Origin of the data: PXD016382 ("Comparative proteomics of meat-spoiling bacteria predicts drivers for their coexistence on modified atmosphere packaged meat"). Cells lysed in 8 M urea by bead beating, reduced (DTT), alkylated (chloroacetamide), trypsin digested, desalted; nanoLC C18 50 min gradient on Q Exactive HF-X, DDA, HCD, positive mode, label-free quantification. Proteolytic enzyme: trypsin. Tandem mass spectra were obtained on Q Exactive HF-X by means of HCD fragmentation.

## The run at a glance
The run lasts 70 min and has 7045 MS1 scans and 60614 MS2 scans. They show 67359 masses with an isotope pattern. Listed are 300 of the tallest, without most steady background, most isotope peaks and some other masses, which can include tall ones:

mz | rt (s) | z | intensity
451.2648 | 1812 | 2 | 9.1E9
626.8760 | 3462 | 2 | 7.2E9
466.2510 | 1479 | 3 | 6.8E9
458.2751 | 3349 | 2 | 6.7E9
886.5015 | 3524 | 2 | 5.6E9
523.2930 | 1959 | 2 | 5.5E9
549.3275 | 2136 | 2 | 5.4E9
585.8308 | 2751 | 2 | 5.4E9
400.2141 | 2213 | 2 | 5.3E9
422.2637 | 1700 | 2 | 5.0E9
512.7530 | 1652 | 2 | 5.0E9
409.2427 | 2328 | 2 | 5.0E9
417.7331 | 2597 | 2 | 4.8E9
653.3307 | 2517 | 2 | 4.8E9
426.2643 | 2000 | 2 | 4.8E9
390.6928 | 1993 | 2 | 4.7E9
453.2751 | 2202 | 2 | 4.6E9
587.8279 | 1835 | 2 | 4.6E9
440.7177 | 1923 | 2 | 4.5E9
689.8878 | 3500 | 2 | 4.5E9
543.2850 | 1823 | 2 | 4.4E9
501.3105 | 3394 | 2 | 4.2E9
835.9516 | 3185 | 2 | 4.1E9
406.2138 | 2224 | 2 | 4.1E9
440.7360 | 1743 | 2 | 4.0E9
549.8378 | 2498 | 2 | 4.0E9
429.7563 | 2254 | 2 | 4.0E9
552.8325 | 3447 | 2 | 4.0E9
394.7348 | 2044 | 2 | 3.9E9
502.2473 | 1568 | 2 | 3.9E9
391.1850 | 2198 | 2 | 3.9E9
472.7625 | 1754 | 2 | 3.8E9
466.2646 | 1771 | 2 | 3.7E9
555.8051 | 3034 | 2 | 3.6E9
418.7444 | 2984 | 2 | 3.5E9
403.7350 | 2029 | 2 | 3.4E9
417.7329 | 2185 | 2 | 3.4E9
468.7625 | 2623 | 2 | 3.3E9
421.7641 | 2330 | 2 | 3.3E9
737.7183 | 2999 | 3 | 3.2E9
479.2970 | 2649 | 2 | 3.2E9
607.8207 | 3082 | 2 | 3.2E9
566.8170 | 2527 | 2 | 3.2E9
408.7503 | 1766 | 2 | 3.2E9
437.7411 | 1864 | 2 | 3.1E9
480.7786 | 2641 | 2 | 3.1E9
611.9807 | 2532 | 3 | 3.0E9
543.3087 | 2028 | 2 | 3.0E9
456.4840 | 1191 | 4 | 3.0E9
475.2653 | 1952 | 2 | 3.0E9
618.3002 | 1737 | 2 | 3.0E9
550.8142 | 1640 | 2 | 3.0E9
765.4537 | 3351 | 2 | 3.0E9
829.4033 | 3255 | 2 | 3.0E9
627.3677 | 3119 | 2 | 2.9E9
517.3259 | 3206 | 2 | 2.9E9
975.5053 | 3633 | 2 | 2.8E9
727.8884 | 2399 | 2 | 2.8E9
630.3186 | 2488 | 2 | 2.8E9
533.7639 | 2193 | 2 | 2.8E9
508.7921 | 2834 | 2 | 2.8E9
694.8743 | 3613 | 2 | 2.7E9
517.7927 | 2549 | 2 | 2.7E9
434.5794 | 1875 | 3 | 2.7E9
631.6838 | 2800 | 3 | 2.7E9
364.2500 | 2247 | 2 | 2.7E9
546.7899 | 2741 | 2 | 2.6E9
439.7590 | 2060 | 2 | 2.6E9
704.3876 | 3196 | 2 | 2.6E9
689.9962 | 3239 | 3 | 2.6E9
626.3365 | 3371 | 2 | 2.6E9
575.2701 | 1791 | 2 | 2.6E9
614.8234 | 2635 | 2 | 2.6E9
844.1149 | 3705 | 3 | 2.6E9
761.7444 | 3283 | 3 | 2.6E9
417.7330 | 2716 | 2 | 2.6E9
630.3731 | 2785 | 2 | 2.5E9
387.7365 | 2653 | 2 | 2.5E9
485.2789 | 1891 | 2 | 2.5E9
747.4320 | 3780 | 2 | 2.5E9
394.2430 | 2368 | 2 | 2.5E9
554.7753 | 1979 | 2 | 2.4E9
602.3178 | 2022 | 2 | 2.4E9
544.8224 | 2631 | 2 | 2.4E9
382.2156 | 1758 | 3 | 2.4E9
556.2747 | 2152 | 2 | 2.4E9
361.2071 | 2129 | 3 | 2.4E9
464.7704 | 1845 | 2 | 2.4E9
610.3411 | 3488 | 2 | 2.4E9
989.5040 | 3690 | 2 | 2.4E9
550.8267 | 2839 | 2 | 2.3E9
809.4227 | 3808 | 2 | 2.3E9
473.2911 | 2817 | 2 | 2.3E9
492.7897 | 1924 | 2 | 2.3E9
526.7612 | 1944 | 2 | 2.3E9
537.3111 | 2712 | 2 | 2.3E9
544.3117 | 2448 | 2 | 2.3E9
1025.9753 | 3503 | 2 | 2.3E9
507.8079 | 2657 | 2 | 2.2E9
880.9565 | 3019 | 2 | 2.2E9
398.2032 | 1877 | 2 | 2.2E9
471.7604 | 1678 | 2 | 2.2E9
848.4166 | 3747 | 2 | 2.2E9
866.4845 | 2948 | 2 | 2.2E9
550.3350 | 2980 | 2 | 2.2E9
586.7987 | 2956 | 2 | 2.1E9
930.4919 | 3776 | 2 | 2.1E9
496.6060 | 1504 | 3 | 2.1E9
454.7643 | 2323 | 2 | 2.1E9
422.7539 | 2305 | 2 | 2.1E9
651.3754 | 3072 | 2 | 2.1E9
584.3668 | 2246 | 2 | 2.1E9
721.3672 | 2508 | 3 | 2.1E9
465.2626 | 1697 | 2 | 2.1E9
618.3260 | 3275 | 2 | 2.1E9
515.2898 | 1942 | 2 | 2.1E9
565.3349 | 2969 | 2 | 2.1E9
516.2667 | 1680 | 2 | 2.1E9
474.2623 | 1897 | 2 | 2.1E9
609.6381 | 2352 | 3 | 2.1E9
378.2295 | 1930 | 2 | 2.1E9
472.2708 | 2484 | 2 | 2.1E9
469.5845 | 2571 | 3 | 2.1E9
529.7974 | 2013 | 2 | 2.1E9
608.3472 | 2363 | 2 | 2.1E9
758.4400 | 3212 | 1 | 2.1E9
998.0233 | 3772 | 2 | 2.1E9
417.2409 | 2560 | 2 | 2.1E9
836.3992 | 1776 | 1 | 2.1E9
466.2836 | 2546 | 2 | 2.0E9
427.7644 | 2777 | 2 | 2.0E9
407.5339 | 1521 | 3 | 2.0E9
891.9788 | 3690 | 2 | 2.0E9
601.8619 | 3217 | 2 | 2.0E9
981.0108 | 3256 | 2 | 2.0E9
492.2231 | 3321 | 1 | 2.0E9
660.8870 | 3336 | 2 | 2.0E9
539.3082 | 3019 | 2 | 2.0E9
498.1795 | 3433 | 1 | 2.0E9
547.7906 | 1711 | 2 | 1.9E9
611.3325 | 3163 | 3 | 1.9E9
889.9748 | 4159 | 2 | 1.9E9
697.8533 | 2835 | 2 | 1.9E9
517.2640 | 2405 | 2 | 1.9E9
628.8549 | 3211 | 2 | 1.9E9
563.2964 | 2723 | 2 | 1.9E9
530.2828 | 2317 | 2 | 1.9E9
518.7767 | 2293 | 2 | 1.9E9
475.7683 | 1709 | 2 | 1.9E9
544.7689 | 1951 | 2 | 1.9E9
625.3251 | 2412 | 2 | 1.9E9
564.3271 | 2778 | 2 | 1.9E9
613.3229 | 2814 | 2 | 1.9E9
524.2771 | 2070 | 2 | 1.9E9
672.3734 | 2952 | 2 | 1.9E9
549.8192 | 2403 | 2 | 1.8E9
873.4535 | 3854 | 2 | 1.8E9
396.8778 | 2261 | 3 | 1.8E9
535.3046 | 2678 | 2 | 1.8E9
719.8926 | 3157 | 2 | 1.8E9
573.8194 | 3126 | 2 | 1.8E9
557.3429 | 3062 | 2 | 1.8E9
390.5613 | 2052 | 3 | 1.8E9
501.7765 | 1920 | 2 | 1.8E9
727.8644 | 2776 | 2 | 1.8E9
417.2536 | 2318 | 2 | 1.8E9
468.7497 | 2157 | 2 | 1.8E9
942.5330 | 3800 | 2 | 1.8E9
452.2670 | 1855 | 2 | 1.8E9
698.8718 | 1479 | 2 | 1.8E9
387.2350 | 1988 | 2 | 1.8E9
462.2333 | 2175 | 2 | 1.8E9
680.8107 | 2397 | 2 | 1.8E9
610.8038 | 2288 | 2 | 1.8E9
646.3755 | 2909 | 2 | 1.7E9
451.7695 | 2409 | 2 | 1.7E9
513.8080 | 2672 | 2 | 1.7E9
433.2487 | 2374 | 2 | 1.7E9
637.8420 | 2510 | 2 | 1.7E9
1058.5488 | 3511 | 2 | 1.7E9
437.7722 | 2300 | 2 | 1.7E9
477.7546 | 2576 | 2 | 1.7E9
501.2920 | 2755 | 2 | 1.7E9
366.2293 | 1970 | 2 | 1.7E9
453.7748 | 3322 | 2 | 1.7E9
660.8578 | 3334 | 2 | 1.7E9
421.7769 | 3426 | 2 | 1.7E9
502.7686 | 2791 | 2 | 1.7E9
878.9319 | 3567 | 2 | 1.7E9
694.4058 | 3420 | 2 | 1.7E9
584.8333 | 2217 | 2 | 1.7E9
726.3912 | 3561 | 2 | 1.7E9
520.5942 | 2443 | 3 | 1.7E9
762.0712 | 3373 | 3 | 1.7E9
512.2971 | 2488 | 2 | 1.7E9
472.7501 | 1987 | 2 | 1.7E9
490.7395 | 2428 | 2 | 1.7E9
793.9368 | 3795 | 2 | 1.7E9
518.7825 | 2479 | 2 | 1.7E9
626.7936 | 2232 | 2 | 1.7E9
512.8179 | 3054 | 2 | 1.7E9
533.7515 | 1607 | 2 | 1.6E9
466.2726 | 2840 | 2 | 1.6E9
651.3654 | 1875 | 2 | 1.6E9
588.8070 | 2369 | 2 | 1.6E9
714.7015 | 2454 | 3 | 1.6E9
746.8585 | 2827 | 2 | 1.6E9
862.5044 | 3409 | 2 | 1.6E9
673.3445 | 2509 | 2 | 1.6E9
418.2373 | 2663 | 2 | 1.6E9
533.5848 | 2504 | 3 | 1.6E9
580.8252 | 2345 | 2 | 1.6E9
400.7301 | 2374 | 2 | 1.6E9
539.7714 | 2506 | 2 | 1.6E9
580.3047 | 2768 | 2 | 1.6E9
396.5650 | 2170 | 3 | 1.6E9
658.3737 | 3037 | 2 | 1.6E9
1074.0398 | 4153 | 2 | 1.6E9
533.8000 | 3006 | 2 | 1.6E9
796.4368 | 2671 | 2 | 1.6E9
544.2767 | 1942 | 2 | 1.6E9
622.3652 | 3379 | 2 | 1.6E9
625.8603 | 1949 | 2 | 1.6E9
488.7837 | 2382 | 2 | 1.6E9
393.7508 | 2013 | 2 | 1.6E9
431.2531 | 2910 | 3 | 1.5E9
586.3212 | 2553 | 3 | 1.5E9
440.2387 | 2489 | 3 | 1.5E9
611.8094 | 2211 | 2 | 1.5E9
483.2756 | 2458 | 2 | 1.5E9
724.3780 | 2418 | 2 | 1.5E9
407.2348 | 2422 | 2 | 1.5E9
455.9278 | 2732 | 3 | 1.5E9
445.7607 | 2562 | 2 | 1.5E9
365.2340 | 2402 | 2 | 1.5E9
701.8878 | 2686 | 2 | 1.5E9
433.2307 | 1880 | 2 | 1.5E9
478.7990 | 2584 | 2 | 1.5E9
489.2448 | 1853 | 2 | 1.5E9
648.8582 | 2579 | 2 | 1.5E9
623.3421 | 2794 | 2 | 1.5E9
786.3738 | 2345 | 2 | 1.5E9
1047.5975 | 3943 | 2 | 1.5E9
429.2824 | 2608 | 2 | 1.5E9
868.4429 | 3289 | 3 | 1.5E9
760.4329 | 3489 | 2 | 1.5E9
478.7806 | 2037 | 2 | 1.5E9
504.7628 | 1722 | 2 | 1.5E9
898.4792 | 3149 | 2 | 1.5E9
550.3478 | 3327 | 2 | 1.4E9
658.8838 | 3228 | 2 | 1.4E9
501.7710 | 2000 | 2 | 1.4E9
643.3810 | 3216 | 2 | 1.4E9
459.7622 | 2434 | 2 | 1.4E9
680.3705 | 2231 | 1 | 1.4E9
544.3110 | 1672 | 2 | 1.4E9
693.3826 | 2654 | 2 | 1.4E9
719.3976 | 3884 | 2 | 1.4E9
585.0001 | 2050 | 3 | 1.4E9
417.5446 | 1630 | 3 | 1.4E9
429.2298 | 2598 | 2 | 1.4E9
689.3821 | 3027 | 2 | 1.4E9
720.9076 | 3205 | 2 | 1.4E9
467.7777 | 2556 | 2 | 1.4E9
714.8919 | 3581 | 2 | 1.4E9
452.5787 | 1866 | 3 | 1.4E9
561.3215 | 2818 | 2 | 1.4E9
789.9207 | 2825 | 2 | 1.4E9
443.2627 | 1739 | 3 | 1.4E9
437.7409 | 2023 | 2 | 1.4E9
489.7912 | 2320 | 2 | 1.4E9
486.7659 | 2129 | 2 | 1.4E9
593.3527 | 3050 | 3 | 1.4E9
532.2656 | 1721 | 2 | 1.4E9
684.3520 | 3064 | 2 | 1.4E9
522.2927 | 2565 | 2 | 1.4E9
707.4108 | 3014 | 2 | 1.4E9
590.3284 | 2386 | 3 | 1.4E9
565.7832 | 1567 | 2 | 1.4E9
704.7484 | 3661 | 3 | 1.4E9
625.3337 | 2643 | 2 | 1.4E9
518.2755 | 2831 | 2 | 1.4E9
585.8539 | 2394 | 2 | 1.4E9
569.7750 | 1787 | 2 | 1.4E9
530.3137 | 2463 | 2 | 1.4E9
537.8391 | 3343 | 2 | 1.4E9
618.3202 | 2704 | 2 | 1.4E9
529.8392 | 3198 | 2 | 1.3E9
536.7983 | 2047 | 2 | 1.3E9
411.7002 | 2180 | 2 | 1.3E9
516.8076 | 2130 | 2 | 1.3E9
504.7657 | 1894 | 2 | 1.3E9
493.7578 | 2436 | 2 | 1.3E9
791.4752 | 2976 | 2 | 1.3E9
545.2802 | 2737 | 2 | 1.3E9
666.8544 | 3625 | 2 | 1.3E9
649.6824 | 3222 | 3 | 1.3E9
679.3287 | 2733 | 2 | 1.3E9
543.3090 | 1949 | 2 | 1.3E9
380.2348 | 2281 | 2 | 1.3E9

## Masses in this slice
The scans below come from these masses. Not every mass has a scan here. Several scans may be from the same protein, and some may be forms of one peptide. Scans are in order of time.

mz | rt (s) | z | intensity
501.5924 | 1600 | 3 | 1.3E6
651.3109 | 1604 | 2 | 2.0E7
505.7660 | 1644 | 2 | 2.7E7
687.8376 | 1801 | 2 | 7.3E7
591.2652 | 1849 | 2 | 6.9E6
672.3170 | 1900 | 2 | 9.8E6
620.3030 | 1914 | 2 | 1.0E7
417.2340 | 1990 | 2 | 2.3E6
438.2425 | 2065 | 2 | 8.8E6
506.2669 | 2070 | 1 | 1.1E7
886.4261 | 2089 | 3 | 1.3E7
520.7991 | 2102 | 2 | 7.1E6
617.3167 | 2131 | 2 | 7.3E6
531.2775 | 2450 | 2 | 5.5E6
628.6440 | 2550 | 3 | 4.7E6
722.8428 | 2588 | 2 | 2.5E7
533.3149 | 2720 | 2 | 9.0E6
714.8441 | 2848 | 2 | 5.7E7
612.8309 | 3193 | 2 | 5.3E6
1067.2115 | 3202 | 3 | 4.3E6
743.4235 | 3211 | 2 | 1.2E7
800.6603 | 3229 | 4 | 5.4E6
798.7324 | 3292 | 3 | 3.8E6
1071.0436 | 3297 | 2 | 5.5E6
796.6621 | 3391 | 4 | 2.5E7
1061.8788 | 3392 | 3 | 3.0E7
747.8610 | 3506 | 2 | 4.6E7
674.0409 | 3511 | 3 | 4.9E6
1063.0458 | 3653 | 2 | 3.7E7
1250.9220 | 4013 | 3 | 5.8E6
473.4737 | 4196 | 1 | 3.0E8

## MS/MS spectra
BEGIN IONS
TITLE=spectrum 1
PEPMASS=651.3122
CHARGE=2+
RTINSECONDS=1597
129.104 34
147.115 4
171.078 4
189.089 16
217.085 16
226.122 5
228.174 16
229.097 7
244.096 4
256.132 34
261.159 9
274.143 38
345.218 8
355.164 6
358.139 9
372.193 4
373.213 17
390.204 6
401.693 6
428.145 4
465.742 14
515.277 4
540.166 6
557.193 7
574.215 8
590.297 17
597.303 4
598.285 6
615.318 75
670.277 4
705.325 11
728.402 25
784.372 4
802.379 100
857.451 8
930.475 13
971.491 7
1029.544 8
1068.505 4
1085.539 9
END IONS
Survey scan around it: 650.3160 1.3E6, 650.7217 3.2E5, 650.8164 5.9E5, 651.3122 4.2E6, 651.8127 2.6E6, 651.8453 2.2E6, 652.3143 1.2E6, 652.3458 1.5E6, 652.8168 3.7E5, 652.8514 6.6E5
Peptide: SENNELPQENK, 99%
Protein: Transcription termination/antitermination protein NusG (nusG, A0A9Q3XSH6)
Marked peaks: {"147.12": "y1", "261.16": "y2", "390.20": "y3", "615.32": "y5", "728.40": "y6", "857.45": "y7", "971.49": "y8", "1085.54": "y9", "217.09": "b2", "574.22": "b5", "129.10": "y1-H2O", "372.19": "y3-H2O", "597.30": "y5-H2O", "1068.51": "y9-NH3", "428.15": "b4-NH3", "557.19": "b5-NH3", "670.28": "b6-NH3", "189.09": "a2", "355.16": "internal PQE", "358.14": "internal ENN"}

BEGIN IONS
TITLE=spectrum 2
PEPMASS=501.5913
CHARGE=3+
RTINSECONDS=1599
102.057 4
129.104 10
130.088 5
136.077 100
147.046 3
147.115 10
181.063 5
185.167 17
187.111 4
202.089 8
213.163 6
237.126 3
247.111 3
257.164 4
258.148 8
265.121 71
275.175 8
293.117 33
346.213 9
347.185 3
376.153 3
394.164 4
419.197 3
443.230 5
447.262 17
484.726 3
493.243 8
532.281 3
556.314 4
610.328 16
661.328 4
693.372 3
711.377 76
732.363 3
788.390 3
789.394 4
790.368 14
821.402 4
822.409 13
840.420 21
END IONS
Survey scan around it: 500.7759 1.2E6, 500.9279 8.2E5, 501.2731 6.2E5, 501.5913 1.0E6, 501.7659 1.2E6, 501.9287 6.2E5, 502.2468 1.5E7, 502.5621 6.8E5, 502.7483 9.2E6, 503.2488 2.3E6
Peptide: KNEAITNNDNIEK, 65%
Protein: Transcription termination/antitermination protein NusG (nusG, A0A9Q3XSH6), if the peptide is right
Marked peaks: {"147.12": "y1", "732.36": "y6", "443.23": "b4", "556.31": "b5", "129.10": "y1-H2O", "130.09": "y1-NH3", "258.15": "y2-H2O"}

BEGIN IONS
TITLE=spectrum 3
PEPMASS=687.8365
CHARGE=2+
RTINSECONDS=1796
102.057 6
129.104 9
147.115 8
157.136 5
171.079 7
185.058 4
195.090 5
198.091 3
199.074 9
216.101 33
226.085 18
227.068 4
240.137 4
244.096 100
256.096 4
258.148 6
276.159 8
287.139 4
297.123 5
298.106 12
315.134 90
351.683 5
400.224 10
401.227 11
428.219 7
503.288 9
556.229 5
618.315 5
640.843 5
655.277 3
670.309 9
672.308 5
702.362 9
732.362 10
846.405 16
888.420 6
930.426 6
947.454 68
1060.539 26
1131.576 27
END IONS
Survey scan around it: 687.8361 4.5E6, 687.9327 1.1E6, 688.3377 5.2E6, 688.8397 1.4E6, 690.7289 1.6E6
Peptide: NEAITNNDNIEK, 99%
Protein: Transcription termination/antitermination protein NusG (nusG, A0A9Q3XSH6)
Marked peaks: {"147.12": "y1", "276.16": "y2", "503.29": "y4", "618.32": "y5", "732.36": "y6", "846.41": "y7", "947.45": "y8", "1060.54": "y9", "1131.58": "y10", "244.10": "b2", "315.13": "b3", "428.22": "b4", "129.10": "y1-H2O", "258.15": "y2-H2O", "930.43": "y8-NH3", "226.09": "b2-H2O", "227.07": "b2-NH3", "297.12": "b3-H2O", "298.11": "b3-NH3", "216.10": "a2", "287.14": "a3", "400.22": "a4", "102.06": "immonium E"}

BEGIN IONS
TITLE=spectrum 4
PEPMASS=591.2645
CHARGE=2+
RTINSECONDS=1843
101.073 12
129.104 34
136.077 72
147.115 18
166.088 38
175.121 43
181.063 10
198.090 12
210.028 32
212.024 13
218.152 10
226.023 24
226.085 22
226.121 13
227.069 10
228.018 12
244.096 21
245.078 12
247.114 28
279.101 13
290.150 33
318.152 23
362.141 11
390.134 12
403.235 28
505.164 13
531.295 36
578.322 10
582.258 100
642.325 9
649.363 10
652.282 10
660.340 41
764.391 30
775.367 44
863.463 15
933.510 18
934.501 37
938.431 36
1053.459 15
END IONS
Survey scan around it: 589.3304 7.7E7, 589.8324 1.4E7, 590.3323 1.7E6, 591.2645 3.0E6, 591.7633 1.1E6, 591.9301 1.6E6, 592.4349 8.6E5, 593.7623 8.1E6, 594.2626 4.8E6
Peptide: QDYDEQIDR, 99%
Protein: UvrABC system protein C (uvrC, A0A9Q3SVY8)
Marked peaks: {"175.12": "y1", "290.15": "y2", "403.24": "y3", "531.30": "y4", "660.34": "y5", "775.37": "y6", "938.43": "y7", "1053.46": "y8", "244.10": "b2", "642.33": "y5-H2O", "226.09": "b2-H2O", "227.07": "b2-NH3", "390.13": "b3-NH3", "505.16": "b4-NH3", "101.07": "a1", "582.26": "prec-H2O 2+", "245.08": "internal DE", "279.10": "internal DY", "136.08": "immonium Y"}

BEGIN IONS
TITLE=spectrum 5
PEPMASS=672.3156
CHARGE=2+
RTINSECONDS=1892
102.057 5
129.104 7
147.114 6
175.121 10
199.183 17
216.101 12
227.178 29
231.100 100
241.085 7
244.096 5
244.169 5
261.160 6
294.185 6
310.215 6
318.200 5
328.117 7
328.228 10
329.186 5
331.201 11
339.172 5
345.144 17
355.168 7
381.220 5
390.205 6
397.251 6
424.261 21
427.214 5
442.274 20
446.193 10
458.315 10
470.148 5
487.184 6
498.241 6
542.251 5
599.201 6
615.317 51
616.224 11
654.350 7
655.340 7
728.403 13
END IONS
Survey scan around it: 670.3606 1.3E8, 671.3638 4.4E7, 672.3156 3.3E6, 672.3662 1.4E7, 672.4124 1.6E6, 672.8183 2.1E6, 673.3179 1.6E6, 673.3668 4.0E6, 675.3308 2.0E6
Compared with scan 1, this peptide measures about 42.01 Da heavier. Shared peaks include scan 1's y1, y2, y3, y5 and y6. Moved by the same mass: that scan's b5 to 616.22.
Peptide: (+42.01)-SENNELPQENK, 99%
Protein: Transcription termination/antitermination protein NusG (nusG, A0A9Q3XSH6)
Marked peaks: {"147.11": "y1", "261.16": "y2", "390.21": "y3", "615.32": "y5", "728.40": "y6", "487.18": "b4", "616.22": "b5", "129.10": "y1-H2O", "241.09": "b2-H2O", "599.20": "b5-NH3", "102.06": "a1", "231.10": "a2", "345.14": "a3", "216.10": "internal EN-CO", "244.10": "internal EN", "355.17": "internal PQE"}

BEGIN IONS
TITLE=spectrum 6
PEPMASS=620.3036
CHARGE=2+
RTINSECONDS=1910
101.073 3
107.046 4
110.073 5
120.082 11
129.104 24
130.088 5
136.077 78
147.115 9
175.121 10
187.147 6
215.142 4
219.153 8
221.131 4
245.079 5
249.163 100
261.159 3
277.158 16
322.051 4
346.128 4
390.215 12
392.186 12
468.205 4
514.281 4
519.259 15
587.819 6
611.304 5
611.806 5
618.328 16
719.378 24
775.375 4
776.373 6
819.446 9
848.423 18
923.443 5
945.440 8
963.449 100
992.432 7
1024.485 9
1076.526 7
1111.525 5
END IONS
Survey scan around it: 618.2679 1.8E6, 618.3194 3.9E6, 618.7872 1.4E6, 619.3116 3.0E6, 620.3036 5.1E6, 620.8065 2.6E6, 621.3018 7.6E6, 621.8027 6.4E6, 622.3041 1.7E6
Peptide: YIDETVESQR, 99%
Protein: UvrABC system protein C (uvrC, A0A9Q3SVY8)
Marked peaks: {"175.12": "y1", "390.22": "y3", "519.26": "y4", "618.33": "y5", "719.38": "y6", "848.42": "y7", "963.45": "y8", "1076.53": "y9", "277.16": "b2", "392.19": "b3", "945.44": "y8-H2O", "249.16": "a2", "611.30": "prec-H2O 2+", "245.08": "internal DE", "346.13": "internal DET", "101.07": "immonium Q", "136.08": "immonium Y", "611.81": "prec-H2O 2+ M+1"}

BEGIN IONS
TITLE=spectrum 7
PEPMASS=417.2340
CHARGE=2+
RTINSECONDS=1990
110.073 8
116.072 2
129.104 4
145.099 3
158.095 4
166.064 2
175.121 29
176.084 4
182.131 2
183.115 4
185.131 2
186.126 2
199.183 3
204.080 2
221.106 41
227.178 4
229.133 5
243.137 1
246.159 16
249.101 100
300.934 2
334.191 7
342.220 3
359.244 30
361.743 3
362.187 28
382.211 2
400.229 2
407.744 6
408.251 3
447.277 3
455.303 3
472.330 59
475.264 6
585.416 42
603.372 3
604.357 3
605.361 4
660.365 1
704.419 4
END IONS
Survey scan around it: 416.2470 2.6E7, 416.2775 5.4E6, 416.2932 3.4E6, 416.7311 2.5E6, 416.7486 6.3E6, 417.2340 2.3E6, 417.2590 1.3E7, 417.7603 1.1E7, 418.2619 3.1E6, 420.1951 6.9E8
Peptide: TADLIDGK isolated at M+1, 35%
Protein: UvrABC system protein C (uvrC, A0A9Q3SVY8), if the peptide is right
Marked peaks: {"660.37": "y6", "129.10": "y1-H2O", "145.10": "a2"}

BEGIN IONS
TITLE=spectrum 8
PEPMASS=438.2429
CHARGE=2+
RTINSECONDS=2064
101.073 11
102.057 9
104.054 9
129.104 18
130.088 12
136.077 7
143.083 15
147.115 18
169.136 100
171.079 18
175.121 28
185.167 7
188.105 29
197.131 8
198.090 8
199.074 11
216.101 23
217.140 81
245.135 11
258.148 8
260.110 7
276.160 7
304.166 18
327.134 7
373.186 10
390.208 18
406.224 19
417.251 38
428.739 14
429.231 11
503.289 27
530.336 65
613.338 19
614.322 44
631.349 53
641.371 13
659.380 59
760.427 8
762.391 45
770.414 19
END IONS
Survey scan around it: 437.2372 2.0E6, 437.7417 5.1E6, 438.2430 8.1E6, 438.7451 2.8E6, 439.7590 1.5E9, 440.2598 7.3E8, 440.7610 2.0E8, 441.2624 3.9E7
Peptide: LMQLNEK, 95%
Protein: UvrABC system protein C (uvrC, A0A9Q3SVY8)
Marked peaks: {"147.12": "y1", "276.16": "y2", "503.29": "y4", "631.35": "y5", "762.39": "y6", "245.14": "b2", "129.10": "y1-H2O", "130.09": "y1-NH3", "258.15": "y2-H2O", "613.34": "y5-H2O", "614.32": "y5-NH3", "373.19": "y6-NH3 2+", "217.14": "a2", "101.07": "immonium Q", "102.06": "immonium E", "104.05": "immonium M"}
Another precursor seems to contribute: NTELLER/2 at m/z 437.74, with y1 175.12, b2 216.10, y2 304.17, y3 417.25, y4 530.34, y5 659.38, y6 760.43

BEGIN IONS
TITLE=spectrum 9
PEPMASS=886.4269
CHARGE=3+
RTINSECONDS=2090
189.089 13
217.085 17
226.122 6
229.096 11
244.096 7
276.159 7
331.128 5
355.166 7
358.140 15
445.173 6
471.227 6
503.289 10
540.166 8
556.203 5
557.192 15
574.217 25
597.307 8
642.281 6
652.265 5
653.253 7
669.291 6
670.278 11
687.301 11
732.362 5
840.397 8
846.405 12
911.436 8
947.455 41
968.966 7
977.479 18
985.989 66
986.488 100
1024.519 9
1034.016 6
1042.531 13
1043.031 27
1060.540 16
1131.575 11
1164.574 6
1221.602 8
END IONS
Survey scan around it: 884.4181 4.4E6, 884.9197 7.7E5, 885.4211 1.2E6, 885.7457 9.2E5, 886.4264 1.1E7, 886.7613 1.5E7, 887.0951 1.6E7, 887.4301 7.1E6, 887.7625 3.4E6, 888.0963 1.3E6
Compared with scan 3, the neutral mass is about 1282.60 Da heavier. Shared peaks include that scan's y2, y4, y6, y7, y8, y9 and y10.
Peptide: SENNELPQENKNEAITNNDNIEK, 99%
Protein: Transcription termination/antitermination protein NusG (nusG, A0A9Q3XSH6)
Marked peaks: {"276.16": "y2", "503.29": "y4", "732.36": "y6", "846.41": "y7", "947.46": "y8", "1060.54": "y9", "1131.58": "y10", "985.99": "y17 2+", "1042.53": "y18 2+", "217.09": "b2", "331.13": "b3", "445.17": "b4", "574.22": "b5", "687.30": "b6", "977.48": "y17-NH3 2+", "1034.02": "y18-NH3 2+", "556.20": "b5-H2O", "557.19": "b5-NH3", "669.29": "b6-H2O", "670.28": "b6-NH3", "189.09": "a2", "226.12": "internal PQ", "229.10": "internal NN", "244.10": "internal EN", "355.17": "internal PQE", "358.14": "internal ENN", "471.23": "internal NNEL", "597.31": "internal PQENK", "986.49": "y17 2+ M+1", "1043.03": "y18 2+ M+1"}

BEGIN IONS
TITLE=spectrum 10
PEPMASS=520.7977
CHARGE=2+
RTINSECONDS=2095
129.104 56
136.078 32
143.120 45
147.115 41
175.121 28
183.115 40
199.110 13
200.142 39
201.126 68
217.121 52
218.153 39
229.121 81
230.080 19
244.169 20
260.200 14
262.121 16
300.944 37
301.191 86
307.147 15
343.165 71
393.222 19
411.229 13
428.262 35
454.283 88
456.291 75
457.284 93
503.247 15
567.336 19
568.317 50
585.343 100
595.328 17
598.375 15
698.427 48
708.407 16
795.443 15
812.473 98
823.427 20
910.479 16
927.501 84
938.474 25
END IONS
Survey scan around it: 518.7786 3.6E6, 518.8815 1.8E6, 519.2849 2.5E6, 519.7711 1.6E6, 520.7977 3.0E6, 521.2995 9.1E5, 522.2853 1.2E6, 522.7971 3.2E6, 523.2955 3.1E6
Peptide: LDNIQGVGPK, 99%
Protein: UvrABC system protein C (uvrC, A0A9Q3SVY8)
Marked peaks: {"147.12": "y1", "244.17": "y2", "301.19": "y3", "457.28": "y5", "585.34": "y6", "698.43": "y7", "812.47": "y8", "927.50": "y9", "229.12": "b2", "343.17": "b3", "129.10": "y1-H2O", "568.32": "y6-NH3", "795.44": "y8-NH3", "910.48": "y9-NH3", "201.13": "a2", "230.08": "internal DN"}

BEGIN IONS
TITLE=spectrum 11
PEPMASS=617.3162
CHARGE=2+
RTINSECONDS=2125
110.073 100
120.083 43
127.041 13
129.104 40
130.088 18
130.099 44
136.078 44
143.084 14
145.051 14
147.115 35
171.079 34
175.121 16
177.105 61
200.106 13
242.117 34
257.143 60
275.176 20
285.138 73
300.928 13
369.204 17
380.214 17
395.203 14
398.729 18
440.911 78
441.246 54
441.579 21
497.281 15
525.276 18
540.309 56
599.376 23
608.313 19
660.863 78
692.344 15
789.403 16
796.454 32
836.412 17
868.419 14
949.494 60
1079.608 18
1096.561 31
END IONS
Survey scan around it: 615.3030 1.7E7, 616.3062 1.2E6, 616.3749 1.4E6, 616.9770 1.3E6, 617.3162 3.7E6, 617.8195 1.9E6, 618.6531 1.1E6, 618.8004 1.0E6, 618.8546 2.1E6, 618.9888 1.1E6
Peptide: HFLDGDTTTVK, 90%
Protein: UvrABC system protein C (uvrC, A0A9Q3SVY8)
Marked peaks: {"147.12": "y1", "836.41": "y8", "949.49": "y9", "1096.56": "y10", "285.14": "b2", "129.10": "y1-H2O", "130.09": "y1-NH3", "380.21": "b3-H2O", "257.14": "a2", "608.31": "prec-H2O 2+", "110.07": "immonium H", "120.08": "immonium F"}

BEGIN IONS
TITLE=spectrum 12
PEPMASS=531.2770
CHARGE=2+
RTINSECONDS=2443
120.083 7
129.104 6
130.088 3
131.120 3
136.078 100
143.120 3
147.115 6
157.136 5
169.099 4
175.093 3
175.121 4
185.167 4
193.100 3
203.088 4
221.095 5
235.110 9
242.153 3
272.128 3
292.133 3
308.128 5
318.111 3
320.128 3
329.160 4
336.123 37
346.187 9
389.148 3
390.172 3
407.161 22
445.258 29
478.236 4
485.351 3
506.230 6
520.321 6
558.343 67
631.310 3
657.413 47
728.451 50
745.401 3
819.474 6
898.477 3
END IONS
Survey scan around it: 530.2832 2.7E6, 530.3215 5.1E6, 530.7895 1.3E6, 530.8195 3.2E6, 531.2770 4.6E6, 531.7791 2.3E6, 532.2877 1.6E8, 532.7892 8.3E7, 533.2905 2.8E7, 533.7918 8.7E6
Peptide: YGTGYPYIK, 98%
Protein: UvrABC system protein C (uvrC, A0A9Q3SVY8)
Marked peaks: {"147.12": "y1", "520.32": "y4", "898.48": "y8", "221.10": "b2", "130.09": "y1-NH3", "193.10": "a2", "136.08": "immonium Y"}

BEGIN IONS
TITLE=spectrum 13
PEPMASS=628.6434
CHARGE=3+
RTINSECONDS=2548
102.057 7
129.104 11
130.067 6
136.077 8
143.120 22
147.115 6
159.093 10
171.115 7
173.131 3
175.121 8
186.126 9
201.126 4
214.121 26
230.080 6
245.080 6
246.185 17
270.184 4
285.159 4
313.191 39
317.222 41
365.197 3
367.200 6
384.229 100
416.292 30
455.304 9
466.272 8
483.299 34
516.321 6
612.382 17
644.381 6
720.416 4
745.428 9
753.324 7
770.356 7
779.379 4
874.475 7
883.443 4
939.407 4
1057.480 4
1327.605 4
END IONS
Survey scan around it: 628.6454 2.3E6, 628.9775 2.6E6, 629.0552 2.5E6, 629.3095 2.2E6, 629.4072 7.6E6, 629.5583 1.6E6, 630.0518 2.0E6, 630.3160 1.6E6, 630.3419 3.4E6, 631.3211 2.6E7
Peptide: SVNHADEWAETQEVIR, 90%
Protein: UvrABC system protein C (uvrC, A0A9Q3SVY8)
Marked peaks: {"175.12": "y1", "516.32": "y4", "644.38": "y5", "745.43": "y6", "874.48": "y7", "753.32": "b7", "939.41": "b8", "102.06": "immonium E", "159.09": "immonium W"}

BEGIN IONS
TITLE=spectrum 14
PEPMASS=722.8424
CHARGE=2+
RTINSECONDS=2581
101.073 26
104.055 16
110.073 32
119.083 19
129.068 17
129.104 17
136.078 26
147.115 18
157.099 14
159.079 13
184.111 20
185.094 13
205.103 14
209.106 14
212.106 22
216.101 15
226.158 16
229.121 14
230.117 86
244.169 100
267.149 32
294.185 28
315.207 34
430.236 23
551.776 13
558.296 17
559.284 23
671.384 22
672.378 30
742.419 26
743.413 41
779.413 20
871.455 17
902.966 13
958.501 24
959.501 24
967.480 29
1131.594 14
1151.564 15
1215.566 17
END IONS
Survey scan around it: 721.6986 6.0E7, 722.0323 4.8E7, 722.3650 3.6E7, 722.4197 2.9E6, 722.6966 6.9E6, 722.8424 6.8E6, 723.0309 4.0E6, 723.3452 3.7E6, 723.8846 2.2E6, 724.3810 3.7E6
Peptide: TQTM(+15.99)GMSEQIFR, 85%
Protein: Transcription termination/antitermination protein NusG (nusG, A0A9Q3XSH6)
Marked peaks: {"779.41": "y6", "967.48": "y8", "1215.57": "y10", "230.12": "b2", "212.11": "b2-H2O", "104.06": "immonium M"}

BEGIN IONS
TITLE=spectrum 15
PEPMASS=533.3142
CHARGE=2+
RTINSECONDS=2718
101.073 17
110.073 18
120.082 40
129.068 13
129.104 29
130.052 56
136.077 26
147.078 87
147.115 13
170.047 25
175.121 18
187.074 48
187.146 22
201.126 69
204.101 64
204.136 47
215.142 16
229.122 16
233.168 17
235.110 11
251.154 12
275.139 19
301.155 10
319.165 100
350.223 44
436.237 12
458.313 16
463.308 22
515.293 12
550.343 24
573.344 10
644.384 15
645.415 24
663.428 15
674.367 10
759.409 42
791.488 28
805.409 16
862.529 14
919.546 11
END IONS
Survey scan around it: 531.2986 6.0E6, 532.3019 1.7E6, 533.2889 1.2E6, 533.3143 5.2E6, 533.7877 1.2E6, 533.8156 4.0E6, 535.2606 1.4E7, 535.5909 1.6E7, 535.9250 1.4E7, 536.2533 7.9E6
Peptide: VIHLSLQAGQ, 99%
Protein: UvrABC system protein C (uvrC, A0A9Q3SVY8)
Marked peaks: {"147.08": "y1", "204.10": "y2", "275.14": "y3", "350.22": "b3", "463.31": "b4", "550.34": "b5", "663.43": "b6", "791.49": "b7", "862.53": "b8", "919.55": "b9", "129.07": "y1-H2O", "130.05": "y1-NH3", "187.07": "y2-NH3", "645.42": "b6-H2O", "201.13": "internal LS", "251.15": "internal IH", "101.07": "immonium Q", "110.07": "immonium H"}

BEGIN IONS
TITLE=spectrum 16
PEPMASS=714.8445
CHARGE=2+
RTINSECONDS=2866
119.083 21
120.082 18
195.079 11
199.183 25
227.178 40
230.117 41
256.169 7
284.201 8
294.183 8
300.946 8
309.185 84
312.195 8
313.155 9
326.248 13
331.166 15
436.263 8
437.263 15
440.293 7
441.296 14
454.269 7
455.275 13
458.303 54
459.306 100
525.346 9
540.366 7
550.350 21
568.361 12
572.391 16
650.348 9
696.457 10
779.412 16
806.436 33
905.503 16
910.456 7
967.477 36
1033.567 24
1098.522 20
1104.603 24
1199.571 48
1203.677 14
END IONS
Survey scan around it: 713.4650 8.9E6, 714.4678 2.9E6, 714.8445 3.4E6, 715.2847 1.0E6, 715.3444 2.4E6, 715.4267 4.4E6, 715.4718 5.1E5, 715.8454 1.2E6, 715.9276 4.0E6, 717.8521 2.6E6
Against scan 14, this peptide measures about 16.00 Da lighter. Recurring here: that scan's b2, y6 and y8. Shifted by that mass: that scan's y10 to 1199.57.
Peptide: TQTMGMSEQIFR, 90%
Protein: Transcription termination/antitermination protein NusG (nusG, A0A9Q3XSH6)
Marked peaks: {"779.41": "y6", "910.46": "y7", "967.48": "y8", "1098.52": "y9", "1199.57": "y10", "230.12": "b2", "331.17": "b3", "313.16": "b3-H2O", "120.08": "immonium F"}
Another precursor seems to contribute: LLVAGAVGVTSDTVK/2 at m/z 715.43, with b2 227.18, b3 326.25, b6 525.35, y6 650.35, y8 806.44, y9 905.50, y11 1033.57, y12 1104.60, y13 1203.68

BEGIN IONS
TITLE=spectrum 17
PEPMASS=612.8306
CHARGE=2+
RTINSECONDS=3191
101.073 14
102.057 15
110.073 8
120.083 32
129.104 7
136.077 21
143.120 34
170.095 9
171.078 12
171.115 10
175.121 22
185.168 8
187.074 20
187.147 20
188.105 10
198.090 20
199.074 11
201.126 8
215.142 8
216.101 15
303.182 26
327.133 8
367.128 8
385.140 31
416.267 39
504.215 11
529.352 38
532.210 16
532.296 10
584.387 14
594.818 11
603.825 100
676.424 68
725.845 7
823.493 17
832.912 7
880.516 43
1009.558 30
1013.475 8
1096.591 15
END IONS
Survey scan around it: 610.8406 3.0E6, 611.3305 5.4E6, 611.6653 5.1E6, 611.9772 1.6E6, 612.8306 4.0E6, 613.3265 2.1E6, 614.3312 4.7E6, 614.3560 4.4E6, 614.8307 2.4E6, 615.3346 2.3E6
Peptide: QSEGFFLIQR, 99%
Protein: UvrABC system protein C (uvrC, A0A9Q3SVY8)
Marked peaks: {"175.12": "y1", "303.18": "y2", "416.27": "y3", "529.35": "y4", "676.42": "y5", "823.49": "y6", "880.52": "y7", "1009.56": "y8", "1096.59": "y9", "216.10": "b2", "198.09": "b2-H2O", "199.07": "b2-NH3", "327.13": "b3-H2O", "385.14": "b4-NH3", "532.21": "b5-NH3", "101.07": "a1", "188.11": "a2", "603.83": "prec-H2O 2+", "187.07": "internal EG", "102.06": "immonium E", "120.08": "immonium F"}

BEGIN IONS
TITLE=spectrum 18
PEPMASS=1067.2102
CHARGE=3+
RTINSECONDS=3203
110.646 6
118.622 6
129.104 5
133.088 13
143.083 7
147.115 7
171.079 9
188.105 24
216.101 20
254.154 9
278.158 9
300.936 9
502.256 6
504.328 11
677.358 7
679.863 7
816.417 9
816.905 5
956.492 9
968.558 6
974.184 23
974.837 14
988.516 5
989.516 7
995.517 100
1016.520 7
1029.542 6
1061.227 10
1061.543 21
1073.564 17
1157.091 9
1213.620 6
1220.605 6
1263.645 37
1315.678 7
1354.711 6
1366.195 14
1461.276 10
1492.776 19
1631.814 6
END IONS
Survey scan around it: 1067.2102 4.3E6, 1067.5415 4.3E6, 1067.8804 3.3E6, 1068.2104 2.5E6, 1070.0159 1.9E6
Peptide: NTPGVTGFLGSHGAGSKPNSLM(+15.99)PEEVDLLMK, 90%
Protein: Transcription termination/antitermination protein NusG (nusG, A0A9Q3XSH6)
Marked peaks: {"147.12": "y1", "278.16": "y2", "504.33": "y4", "1073.56": "y9", "1220.61": "y10", "1631.81": "y14", "816.42": "y14 2+", "1016.52": "y19 2+", "1213.62": "y23 2+", "1366.20": "y26 2+", "1492.78": "y29 2+", "995.52": "y29 3+", "216.10": "b2", "129.10": "y1-H2O", "1315.68": "y11-H2O", "188.11": "a2", "1061.54": "prec-NH3 3+", "254.15": "internal PGV"}

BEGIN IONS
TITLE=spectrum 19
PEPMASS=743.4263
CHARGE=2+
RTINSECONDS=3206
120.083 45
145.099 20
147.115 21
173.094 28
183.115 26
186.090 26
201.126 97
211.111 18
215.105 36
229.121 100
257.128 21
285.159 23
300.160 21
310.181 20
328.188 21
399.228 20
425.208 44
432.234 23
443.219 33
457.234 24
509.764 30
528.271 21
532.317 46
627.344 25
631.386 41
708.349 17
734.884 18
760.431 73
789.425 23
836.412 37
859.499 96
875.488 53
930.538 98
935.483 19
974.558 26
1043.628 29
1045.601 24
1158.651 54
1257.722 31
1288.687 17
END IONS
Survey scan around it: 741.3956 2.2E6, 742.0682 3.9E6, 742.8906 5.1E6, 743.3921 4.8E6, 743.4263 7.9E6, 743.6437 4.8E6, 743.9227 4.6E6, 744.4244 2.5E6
Peptide: EVVDLAVEVGQTVK, 90%
Protein: Transcription termination/antitermination protein NusG (nusG, A0A9Q3XSH6)
Marked peaks: {"147.12": "y1", "532.32": "y5", "631.39": "y6", "760.43": "y7", "859.50": "y8", "930.54": "y9", "1043.63": "y10", "1158.65": "y11", "1257.72": "y12", "229.12": "b2", "328.19": "b3", "443.22": "b4", "627.34": "b6", "211.11": "b2-H2O", "310.18": "b3-H2O", "425.21": "b4-H2O", "201.13": "a2", "186.09": "internal GQ", "215.11": "internal VD", "285.16": "internal VGQ", "300.16": "internal DLA", "399.23": "internal VDLA"}

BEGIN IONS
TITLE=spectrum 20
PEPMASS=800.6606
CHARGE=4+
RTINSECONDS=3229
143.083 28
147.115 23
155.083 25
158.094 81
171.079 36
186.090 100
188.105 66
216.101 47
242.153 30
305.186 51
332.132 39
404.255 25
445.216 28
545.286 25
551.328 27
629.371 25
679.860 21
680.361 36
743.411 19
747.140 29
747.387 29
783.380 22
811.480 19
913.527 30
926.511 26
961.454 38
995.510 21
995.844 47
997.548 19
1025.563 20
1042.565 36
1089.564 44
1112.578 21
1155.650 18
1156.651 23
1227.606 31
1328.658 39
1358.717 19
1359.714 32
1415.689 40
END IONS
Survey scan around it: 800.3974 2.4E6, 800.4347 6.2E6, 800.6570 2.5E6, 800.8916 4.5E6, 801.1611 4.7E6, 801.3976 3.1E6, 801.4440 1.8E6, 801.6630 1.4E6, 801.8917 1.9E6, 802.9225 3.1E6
The same neutral mass as scan 18, at another charge and at about the same time. A modification may sit on another residue here, which would move the fragments between the two sites. Recurring here: scan 18's b2, y1 and y29 3+.
Peptide: NTPGVTGFLGSHGAGSKPNSLMPEEVDLLM(+15.99)K, 60%
Protein: Transcription termination/antitermination protein NusG (nusG, A0A9Q3XSH6), if the peptide is right
Marked peaks: {"147.12": "y1", "1089.56": "y9", "545.29": "y9 2+", "995.51": "y29 3+", "216.10": "b2", "1025.56": "y9-CH4SO", "188.11": "a2", "995.84": "y29 3+ M+1"}
Another precursor seems to contribute: NASTDDANFLFVGTK/2 at m/z 800.40, with b2 186.09, y3 305.19, y4 404.26, y5 551.33, y7 811.48

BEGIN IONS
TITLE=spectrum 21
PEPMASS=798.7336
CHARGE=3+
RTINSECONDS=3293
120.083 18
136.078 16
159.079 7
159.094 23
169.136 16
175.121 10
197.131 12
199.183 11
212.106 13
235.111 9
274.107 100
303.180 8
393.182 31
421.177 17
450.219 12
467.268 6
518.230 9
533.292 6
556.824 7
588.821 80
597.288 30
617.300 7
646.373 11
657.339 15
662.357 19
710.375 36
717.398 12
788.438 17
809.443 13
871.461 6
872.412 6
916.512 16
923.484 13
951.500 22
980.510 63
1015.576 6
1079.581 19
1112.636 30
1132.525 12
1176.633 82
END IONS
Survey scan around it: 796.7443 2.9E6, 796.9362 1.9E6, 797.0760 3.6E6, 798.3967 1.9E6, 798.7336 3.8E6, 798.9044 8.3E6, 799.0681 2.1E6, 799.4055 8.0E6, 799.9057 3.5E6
Peptide: KDGGFYFGPYPNVYAAQETLR isolated at M+1, 85%; or KDGGFYFGPYPN(+0.98)VYAAQETLR, 5%
The 1 Da shift has two readings: isotope or deamidation.
Protein: UvrABC system protein C (uvrC, A0A9Q3SVY8)
Marked peaks (top candidate): {"175.12": "y1", "717.40": "y6", "788.44": "y7", "951.50": "y8", "872.41": "b8", "1132.53": "b10", "120.08": "immonium F", "136.08": "immonium Y"}

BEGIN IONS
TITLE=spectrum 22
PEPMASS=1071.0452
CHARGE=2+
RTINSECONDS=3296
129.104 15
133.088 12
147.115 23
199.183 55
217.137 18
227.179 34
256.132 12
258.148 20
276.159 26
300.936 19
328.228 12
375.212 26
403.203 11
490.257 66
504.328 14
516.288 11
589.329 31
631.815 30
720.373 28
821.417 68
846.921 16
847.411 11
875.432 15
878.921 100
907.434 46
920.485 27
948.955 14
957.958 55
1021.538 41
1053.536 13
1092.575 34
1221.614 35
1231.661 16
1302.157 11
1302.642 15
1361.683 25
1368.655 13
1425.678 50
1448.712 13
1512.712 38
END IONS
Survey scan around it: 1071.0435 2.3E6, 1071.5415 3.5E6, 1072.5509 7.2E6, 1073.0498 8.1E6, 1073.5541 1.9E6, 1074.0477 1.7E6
Peptide: IITGPFSGM(+15.99)EATVTMVDVEK, 99%
Protein: Transcription termination/antitermination protein NusG (nusG, A0A9Q3XSH6)
Marked peaks: {"147.12": "y1", "276.16": "y2", "490.26": "y4", "589.33": "y5", "720.37": "y6", "821.42": "y7", "920.49": "y8", "1021.54": "y9", "1092.58": "y10", "1221.61": "y11", "1368.66": "y12", "1425.68": "y13", "1512.71": "y14", "878.92": "y16 2+", "907.43": "y17 2+", "957.96": "y18 2+", "227.18": "b2", "328.23": "b3", "129.10": "y1-H2O", "258.15": "y2-H2O", "1361.68": "y13-CH4SO", "1448.71": "y14-CH4SO", "846.92": "y16-CH4SO 2+", "875.43": "y17-CH4SO 2+", "948.96": "y18-H2O 2+", "199.18": "a2", "256.13": "internal TGP", "403.20": "internal TGPF"}

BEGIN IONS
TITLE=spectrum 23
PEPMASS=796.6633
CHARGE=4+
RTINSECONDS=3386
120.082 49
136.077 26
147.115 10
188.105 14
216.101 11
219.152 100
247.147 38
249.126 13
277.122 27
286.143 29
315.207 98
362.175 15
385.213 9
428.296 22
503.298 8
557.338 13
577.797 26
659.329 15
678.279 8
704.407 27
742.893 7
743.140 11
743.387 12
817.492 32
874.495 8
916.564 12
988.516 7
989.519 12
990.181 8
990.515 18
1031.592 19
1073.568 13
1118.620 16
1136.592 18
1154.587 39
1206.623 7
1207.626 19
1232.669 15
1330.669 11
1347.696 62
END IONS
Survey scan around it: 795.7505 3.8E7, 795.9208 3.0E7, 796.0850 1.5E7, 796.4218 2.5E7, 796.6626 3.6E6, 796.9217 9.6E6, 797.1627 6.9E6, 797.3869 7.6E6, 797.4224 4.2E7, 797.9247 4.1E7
Compared with scan 18, the neutral mass is about 15.98 Da lighter. The peaks in common include that scan's b2, y1 and y9. Shifted by that mass, divided by the ion's charge: that scan's y29 3+ to 990.18.
Peptide: NTPGVTGFLGSHGAGSKPNSLMPEEVDLLMK, 60%
Protein: Transcription termination/antitermination protein NusG (nusG, A0A9Q3XSH6), if the peptide is right
Marked peaks: {"147.12": "y1", "1073.57": "y9", "990.18": "y29 3+", "216.10": "b2", "990.52": "b21 2+", "188.11": "a2", "120.08": "immonium F"}
Another precursor seems to contribute: FVDNSDVLFEIPAK/2 at m/z 797.42, with b2 247.15, y3 315.21, b3 362.18, y5 557.34, b6 678.28, y6 704.41, y7 817.49, y8 916.56, y9 1031.59, y10 1118.62, y11 1232.67, y12 1347.70

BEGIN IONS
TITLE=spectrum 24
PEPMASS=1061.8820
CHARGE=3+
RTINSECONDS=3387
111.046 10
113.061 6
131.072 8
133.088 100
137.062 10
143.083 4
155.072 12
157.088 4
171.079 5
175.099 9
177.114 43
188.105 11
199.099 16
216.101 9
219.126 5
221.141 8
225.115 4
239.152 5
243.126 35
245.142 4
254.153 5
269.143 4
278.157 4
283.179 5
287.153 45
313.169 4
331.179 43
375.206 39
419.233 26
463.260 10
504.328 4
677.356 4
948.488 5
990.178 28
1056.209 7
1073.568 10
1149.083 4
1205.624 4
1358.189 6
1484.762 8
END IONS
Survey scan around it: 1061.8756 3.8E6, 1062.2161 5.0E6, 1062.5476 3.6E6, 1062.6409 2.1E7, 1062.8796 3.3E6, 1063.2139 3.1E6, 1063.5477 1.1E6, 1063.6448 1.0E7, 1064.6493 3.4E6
Relative to scan 18, the neutral mass is about 15.98 Da lighter. Shared peaks include scan 18's b2, y2, y4 and y9. Shifted by that mass, divided by the ion's charge: scan 18's y23 2+ to 1205.62, y26 2+ to 1358.19, y29 2+ to 1484.76, y29 3+ to 990.18.
Peptide: NTPGVTGFLGSHGAGSKPNSLMPEEVDLLMK, 60%
Protein: Transcription termination/antitermination protein NusG (nusG, A0A9Q3XSH6), if the peptide is right
Marked peaks: {"278.16": "y2", "504.33": "y4", "1073.57": "y9", "1149.08": "y22 2+", "1205.62": "y23 2+", "1358.19": "y26 2+", "1484.76": "y29 2+", "990.18": "y29 3+", "216.10": "b2", "188.11": "a2", "1056.21": "prec-NH3 3+"}

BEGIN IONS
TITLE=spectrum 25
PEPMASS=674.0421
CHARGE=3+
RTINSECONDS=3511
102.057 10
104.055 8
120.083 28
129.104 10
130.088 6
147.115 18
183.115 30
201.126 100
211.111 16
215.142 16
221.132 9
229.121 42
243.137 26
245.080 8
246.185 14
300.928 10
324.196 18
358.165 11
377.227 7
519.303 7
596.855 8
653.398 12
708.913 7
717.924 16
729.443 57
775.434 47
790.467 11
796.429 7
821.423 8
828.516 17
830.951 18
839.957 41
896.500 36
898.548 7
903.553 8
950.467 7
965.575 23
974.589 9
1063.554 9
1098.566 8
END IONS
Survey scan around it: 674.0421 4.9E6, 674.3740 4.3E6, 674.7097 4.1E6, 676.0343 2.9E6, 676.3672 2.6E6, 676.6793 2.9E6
Peptide: EVLEDELNLHVPIAAMVK, 99%
Protein: UvrABC system protein C (uvrC, A0A9Q3SVY8)
Marked peaks: {"147.12": "y1", "246.19": "y2", "377.23": "y3", "519.30": "y5", "729.44": "y7", "828.52": "y8", "965.58": "y9", "596.86": "y11 2+", "653.40": "y12 2+", "717.92": "y13 2+", "775.43": "y14 2+", "839.96": "y15 2+", "896.50": "y16 2+", "229.12": "b2", "129.10": "y1-H2O", "130.09": "y1-NH3", "708.91": "y13-H2O 2+", "830.95": "y15-H2O 2+", "211.11": "b2-H2O", "324.20": "b3-H2O", "102.06": "a1", "201.13": "a2", "215.14": "internal LE-CO", "243.14": "internal LE", "245.08": "internal ED", "358.17": "internal LED", "104.06": "immonium M"}

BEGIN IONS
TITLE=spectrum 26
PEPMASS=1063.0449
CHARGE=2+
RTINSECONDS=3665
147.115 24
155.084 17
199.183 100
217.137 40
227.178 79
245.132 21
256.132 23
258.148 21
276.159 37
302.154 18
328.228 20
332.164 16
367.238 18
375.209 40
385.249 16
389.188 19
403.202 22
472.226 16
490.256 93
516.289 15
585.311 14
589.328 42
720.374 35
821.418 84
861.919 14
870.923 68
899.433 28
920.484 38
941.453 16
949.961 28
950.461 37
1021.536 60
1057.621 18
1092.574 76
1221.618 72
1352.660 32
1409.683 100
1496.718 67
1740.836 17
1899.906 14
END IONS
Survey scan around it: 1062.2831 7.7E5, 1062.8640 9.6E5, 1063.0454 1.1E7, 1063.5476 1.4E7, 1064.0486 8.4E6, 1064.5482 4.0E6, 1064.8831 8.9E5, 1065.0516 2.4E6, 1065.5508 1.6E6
Relative to scan 22, the neutral mass is about 16.00 Da lighter. Shared peaks include scan 22's y4, y5, y6, y7, y8, y9, y10 and y11. Shifted by that mass, divided by the ion's charge: that scan's y12 to 1352.66, y13 to 1409.68, y14 to 1496.72, y16 2+ to 870.92, y17 2+ to 899.43.
Peptide: IITGPFSGMEATVTMVDVEK, 99%
Protein: Transcription termination/antitermination protein NusG (nusG, A0A9Q3XSH6)
Marked peaks: {"147.12": "y1", "276.16": "y2", "490.26": "y4", "589.33": "y5", "720.37": "y6", "821.42": "y7", "920.48": "y8", "1021.54": "y9", "1092.57": "y10", "1221.62": "y11", "1352.66": "y12", "1409.68": "y13", "1496.72": "y14", "1740.84": "y16", "870.92": "y16 2+", "899.43": "y17 2+", "949.96": "y18 2+", "227.18": "b2", "328.23": "b3", "385.25": "b4", "258.15": "y2-H2O", "861.92": "y16-H2O 2+", "941.45": "y18-NH3 2+", "367.24": "b4-H2O", "199.18": "a2", "155.08": "internal GP", "217.14": "internal PF-CO", "245.13": "internal PF", "256.13": "internal TGP", "302.15": "internal GPF", "332.16": "internal PFS", "389.19": "internal GPFS", "403.20": "internal TGPF", "950.46": "y18 2+ M+1"}

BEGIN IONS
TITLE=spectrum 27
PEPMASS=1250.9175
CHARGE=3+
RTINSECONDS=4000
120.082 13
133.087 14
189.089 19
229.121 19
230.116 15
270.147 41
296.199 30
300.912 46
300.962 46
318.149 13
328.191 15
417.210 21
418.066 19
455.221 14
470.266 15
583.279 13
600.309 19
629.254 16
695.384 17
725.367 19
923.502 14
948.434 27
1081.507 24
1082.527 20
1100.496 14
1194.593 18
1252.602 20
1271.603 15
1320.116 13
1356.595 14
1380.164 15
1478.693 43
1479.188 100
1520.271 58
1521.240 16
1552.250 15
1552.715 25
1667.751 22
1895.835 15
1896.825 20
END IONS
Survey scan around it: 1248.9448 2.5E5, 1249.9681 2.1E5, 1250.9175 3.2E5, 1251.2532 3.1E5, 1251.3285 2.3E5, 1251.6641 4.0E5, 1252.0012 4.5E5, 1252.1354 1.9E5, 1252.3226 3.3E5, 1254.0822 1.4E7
Peptide: TSVENDFPGYVLVEMATPHDYNMTDEAWYVVR isolated at M+2, 30%; or TSVEN(+0.98)DFPGYVLVEMATPHDYNMTDEAWYVVR isolated at M+1, 25%; or TSVENDFPGYVLVEMATPHDYN(+0.98)MTDEAWYVVR isolated at M+1, 5%
The 1 Da shift has two readings: isotope or deamidation.
Protein: Transcription termination/antitermination protein NusG (nusG, A0A9Q3XSH6), if the peptide is right
Marked peaks (top candidate): {"1895.84": "y15", "948.43": "y15 2+", "1320.12": "y22 2+", "1478.69": "y25 2+", "1552.25": "y26 2+", "189.09": "b2", "1356.60": "b24 2+", "270.15": "b3-H2O", "318.15": "internal PGY", "120.08": "immonium F", "1479.19": "y25 2+ M+1", "1896.83": "y15 M+1"}

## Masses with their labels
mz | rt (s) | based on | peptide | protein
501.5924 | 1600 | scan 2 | KNEAITNNDNIEK (uncertain) | nusG, if the peptide is right
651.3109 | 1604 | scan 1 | SENNELPQENK | nusG
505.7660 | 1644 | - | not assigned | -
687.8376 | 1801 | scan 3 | NEAITNNDNIEK | nusG
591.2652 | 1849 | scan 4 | QDYDEQIDR | uvrC
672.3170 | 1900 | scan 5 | (+42.01)-SENNELPQENK | nusG
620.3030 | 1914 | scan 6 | YIDETVESQR | uvrC
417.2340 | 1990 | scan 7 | TADLIDGK isolated at M+1 (only a guess) | uvrC, if the peptide is right
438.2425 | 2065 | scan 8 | LMQLNEK | uvrC
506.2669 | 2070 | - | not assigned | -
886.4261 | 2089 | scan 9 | SENNELPQENKNEAITNNDNIEK | nusG
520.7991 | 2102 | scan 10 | LDNIQGVGPK | uvrC
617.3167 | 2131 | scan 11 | HFLDGDTTTVK | uvrC
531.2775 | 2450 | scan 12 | YGTGYPYIK | uvrC
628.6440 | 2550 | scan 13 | SVNHADEWAETQEVIR | uvrC
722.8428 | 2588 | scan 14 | TQTM(+15.99)GMSEQIFR | nusG
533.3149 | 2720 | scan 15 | VIHLSLQAGQ | uvrC
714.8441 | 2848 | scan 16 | TQTMGMSEQIFR | nusG
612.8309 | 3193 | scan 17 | QSEGFFLIQR | uvrC
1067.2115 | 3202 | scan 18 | NTPGVTGFLGSHGAGSKPNSLM(+15.99)PEEVDLLMK | nusG
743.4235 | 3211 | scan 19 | EVVDLAVEVGQTVK | nusG
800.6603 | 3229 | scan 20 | NTPGVTGFLGSHGAGSKPNSLMPEEVDLLM(+15.99)K (uncertain) | nusG, if the peptide is right
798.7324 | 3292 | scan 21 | KDGGFYFGPYPNVYAAQETLR isolated at M+1 | uvrC
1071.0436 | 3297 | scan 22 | IITGPFSGM(+15.99)EATVTMVDVEK | nusG
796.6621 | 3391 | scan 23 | NTPGVTGFLGSHGAGSKPNSLMPEEVDLLMK (uncertain) | nusG, if the peptide is right
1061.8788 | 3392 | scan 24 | NTPGVTGFLGSHGAGSKPNSLMPEEVDLLMK (uncertain) | nusG, if the peptide is right
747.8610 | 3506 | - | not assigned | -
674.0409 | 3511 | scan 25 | EVLEDELNLHVPIAAMVK | uvrC
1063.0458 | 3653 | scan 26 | IITGPFSGMEATVTMVDVEK | nusG
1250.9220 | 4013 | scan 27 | TSVENDFPGYVLVEMATPHDYNMTDEAWYVVR isolated at M+2 (only a guess) | nusG, if the peptide is right
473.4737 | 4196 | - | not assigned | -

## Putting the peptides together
- Scans 1, 3, 5, 9, 14, 16, 18, 19, 22 and 26: 7 peptides of Transcription termination/antitermination protein NusG (nusG, A0A9Q3XSH6). These scans cover residues 2-24, 47-58, 108-138 and 146-179 of its 209 residues. Scans 2, 20, 23, 24 and 27 may belong here too.
- Scans 4, 6, 8, 10, 11, 12, 13, 15, 17, 21 and 25: 11 peptides of UvrABC system protein C (uvrC, A0A9Q3SVY8). These scans cover residues 99-107, 124-144, 182-190, 193-203, 231-240, 358-364, 422-437, 468-485, 508-517, 543-552 and 587-596 of its 596 residues. Scan 7 may belong here too.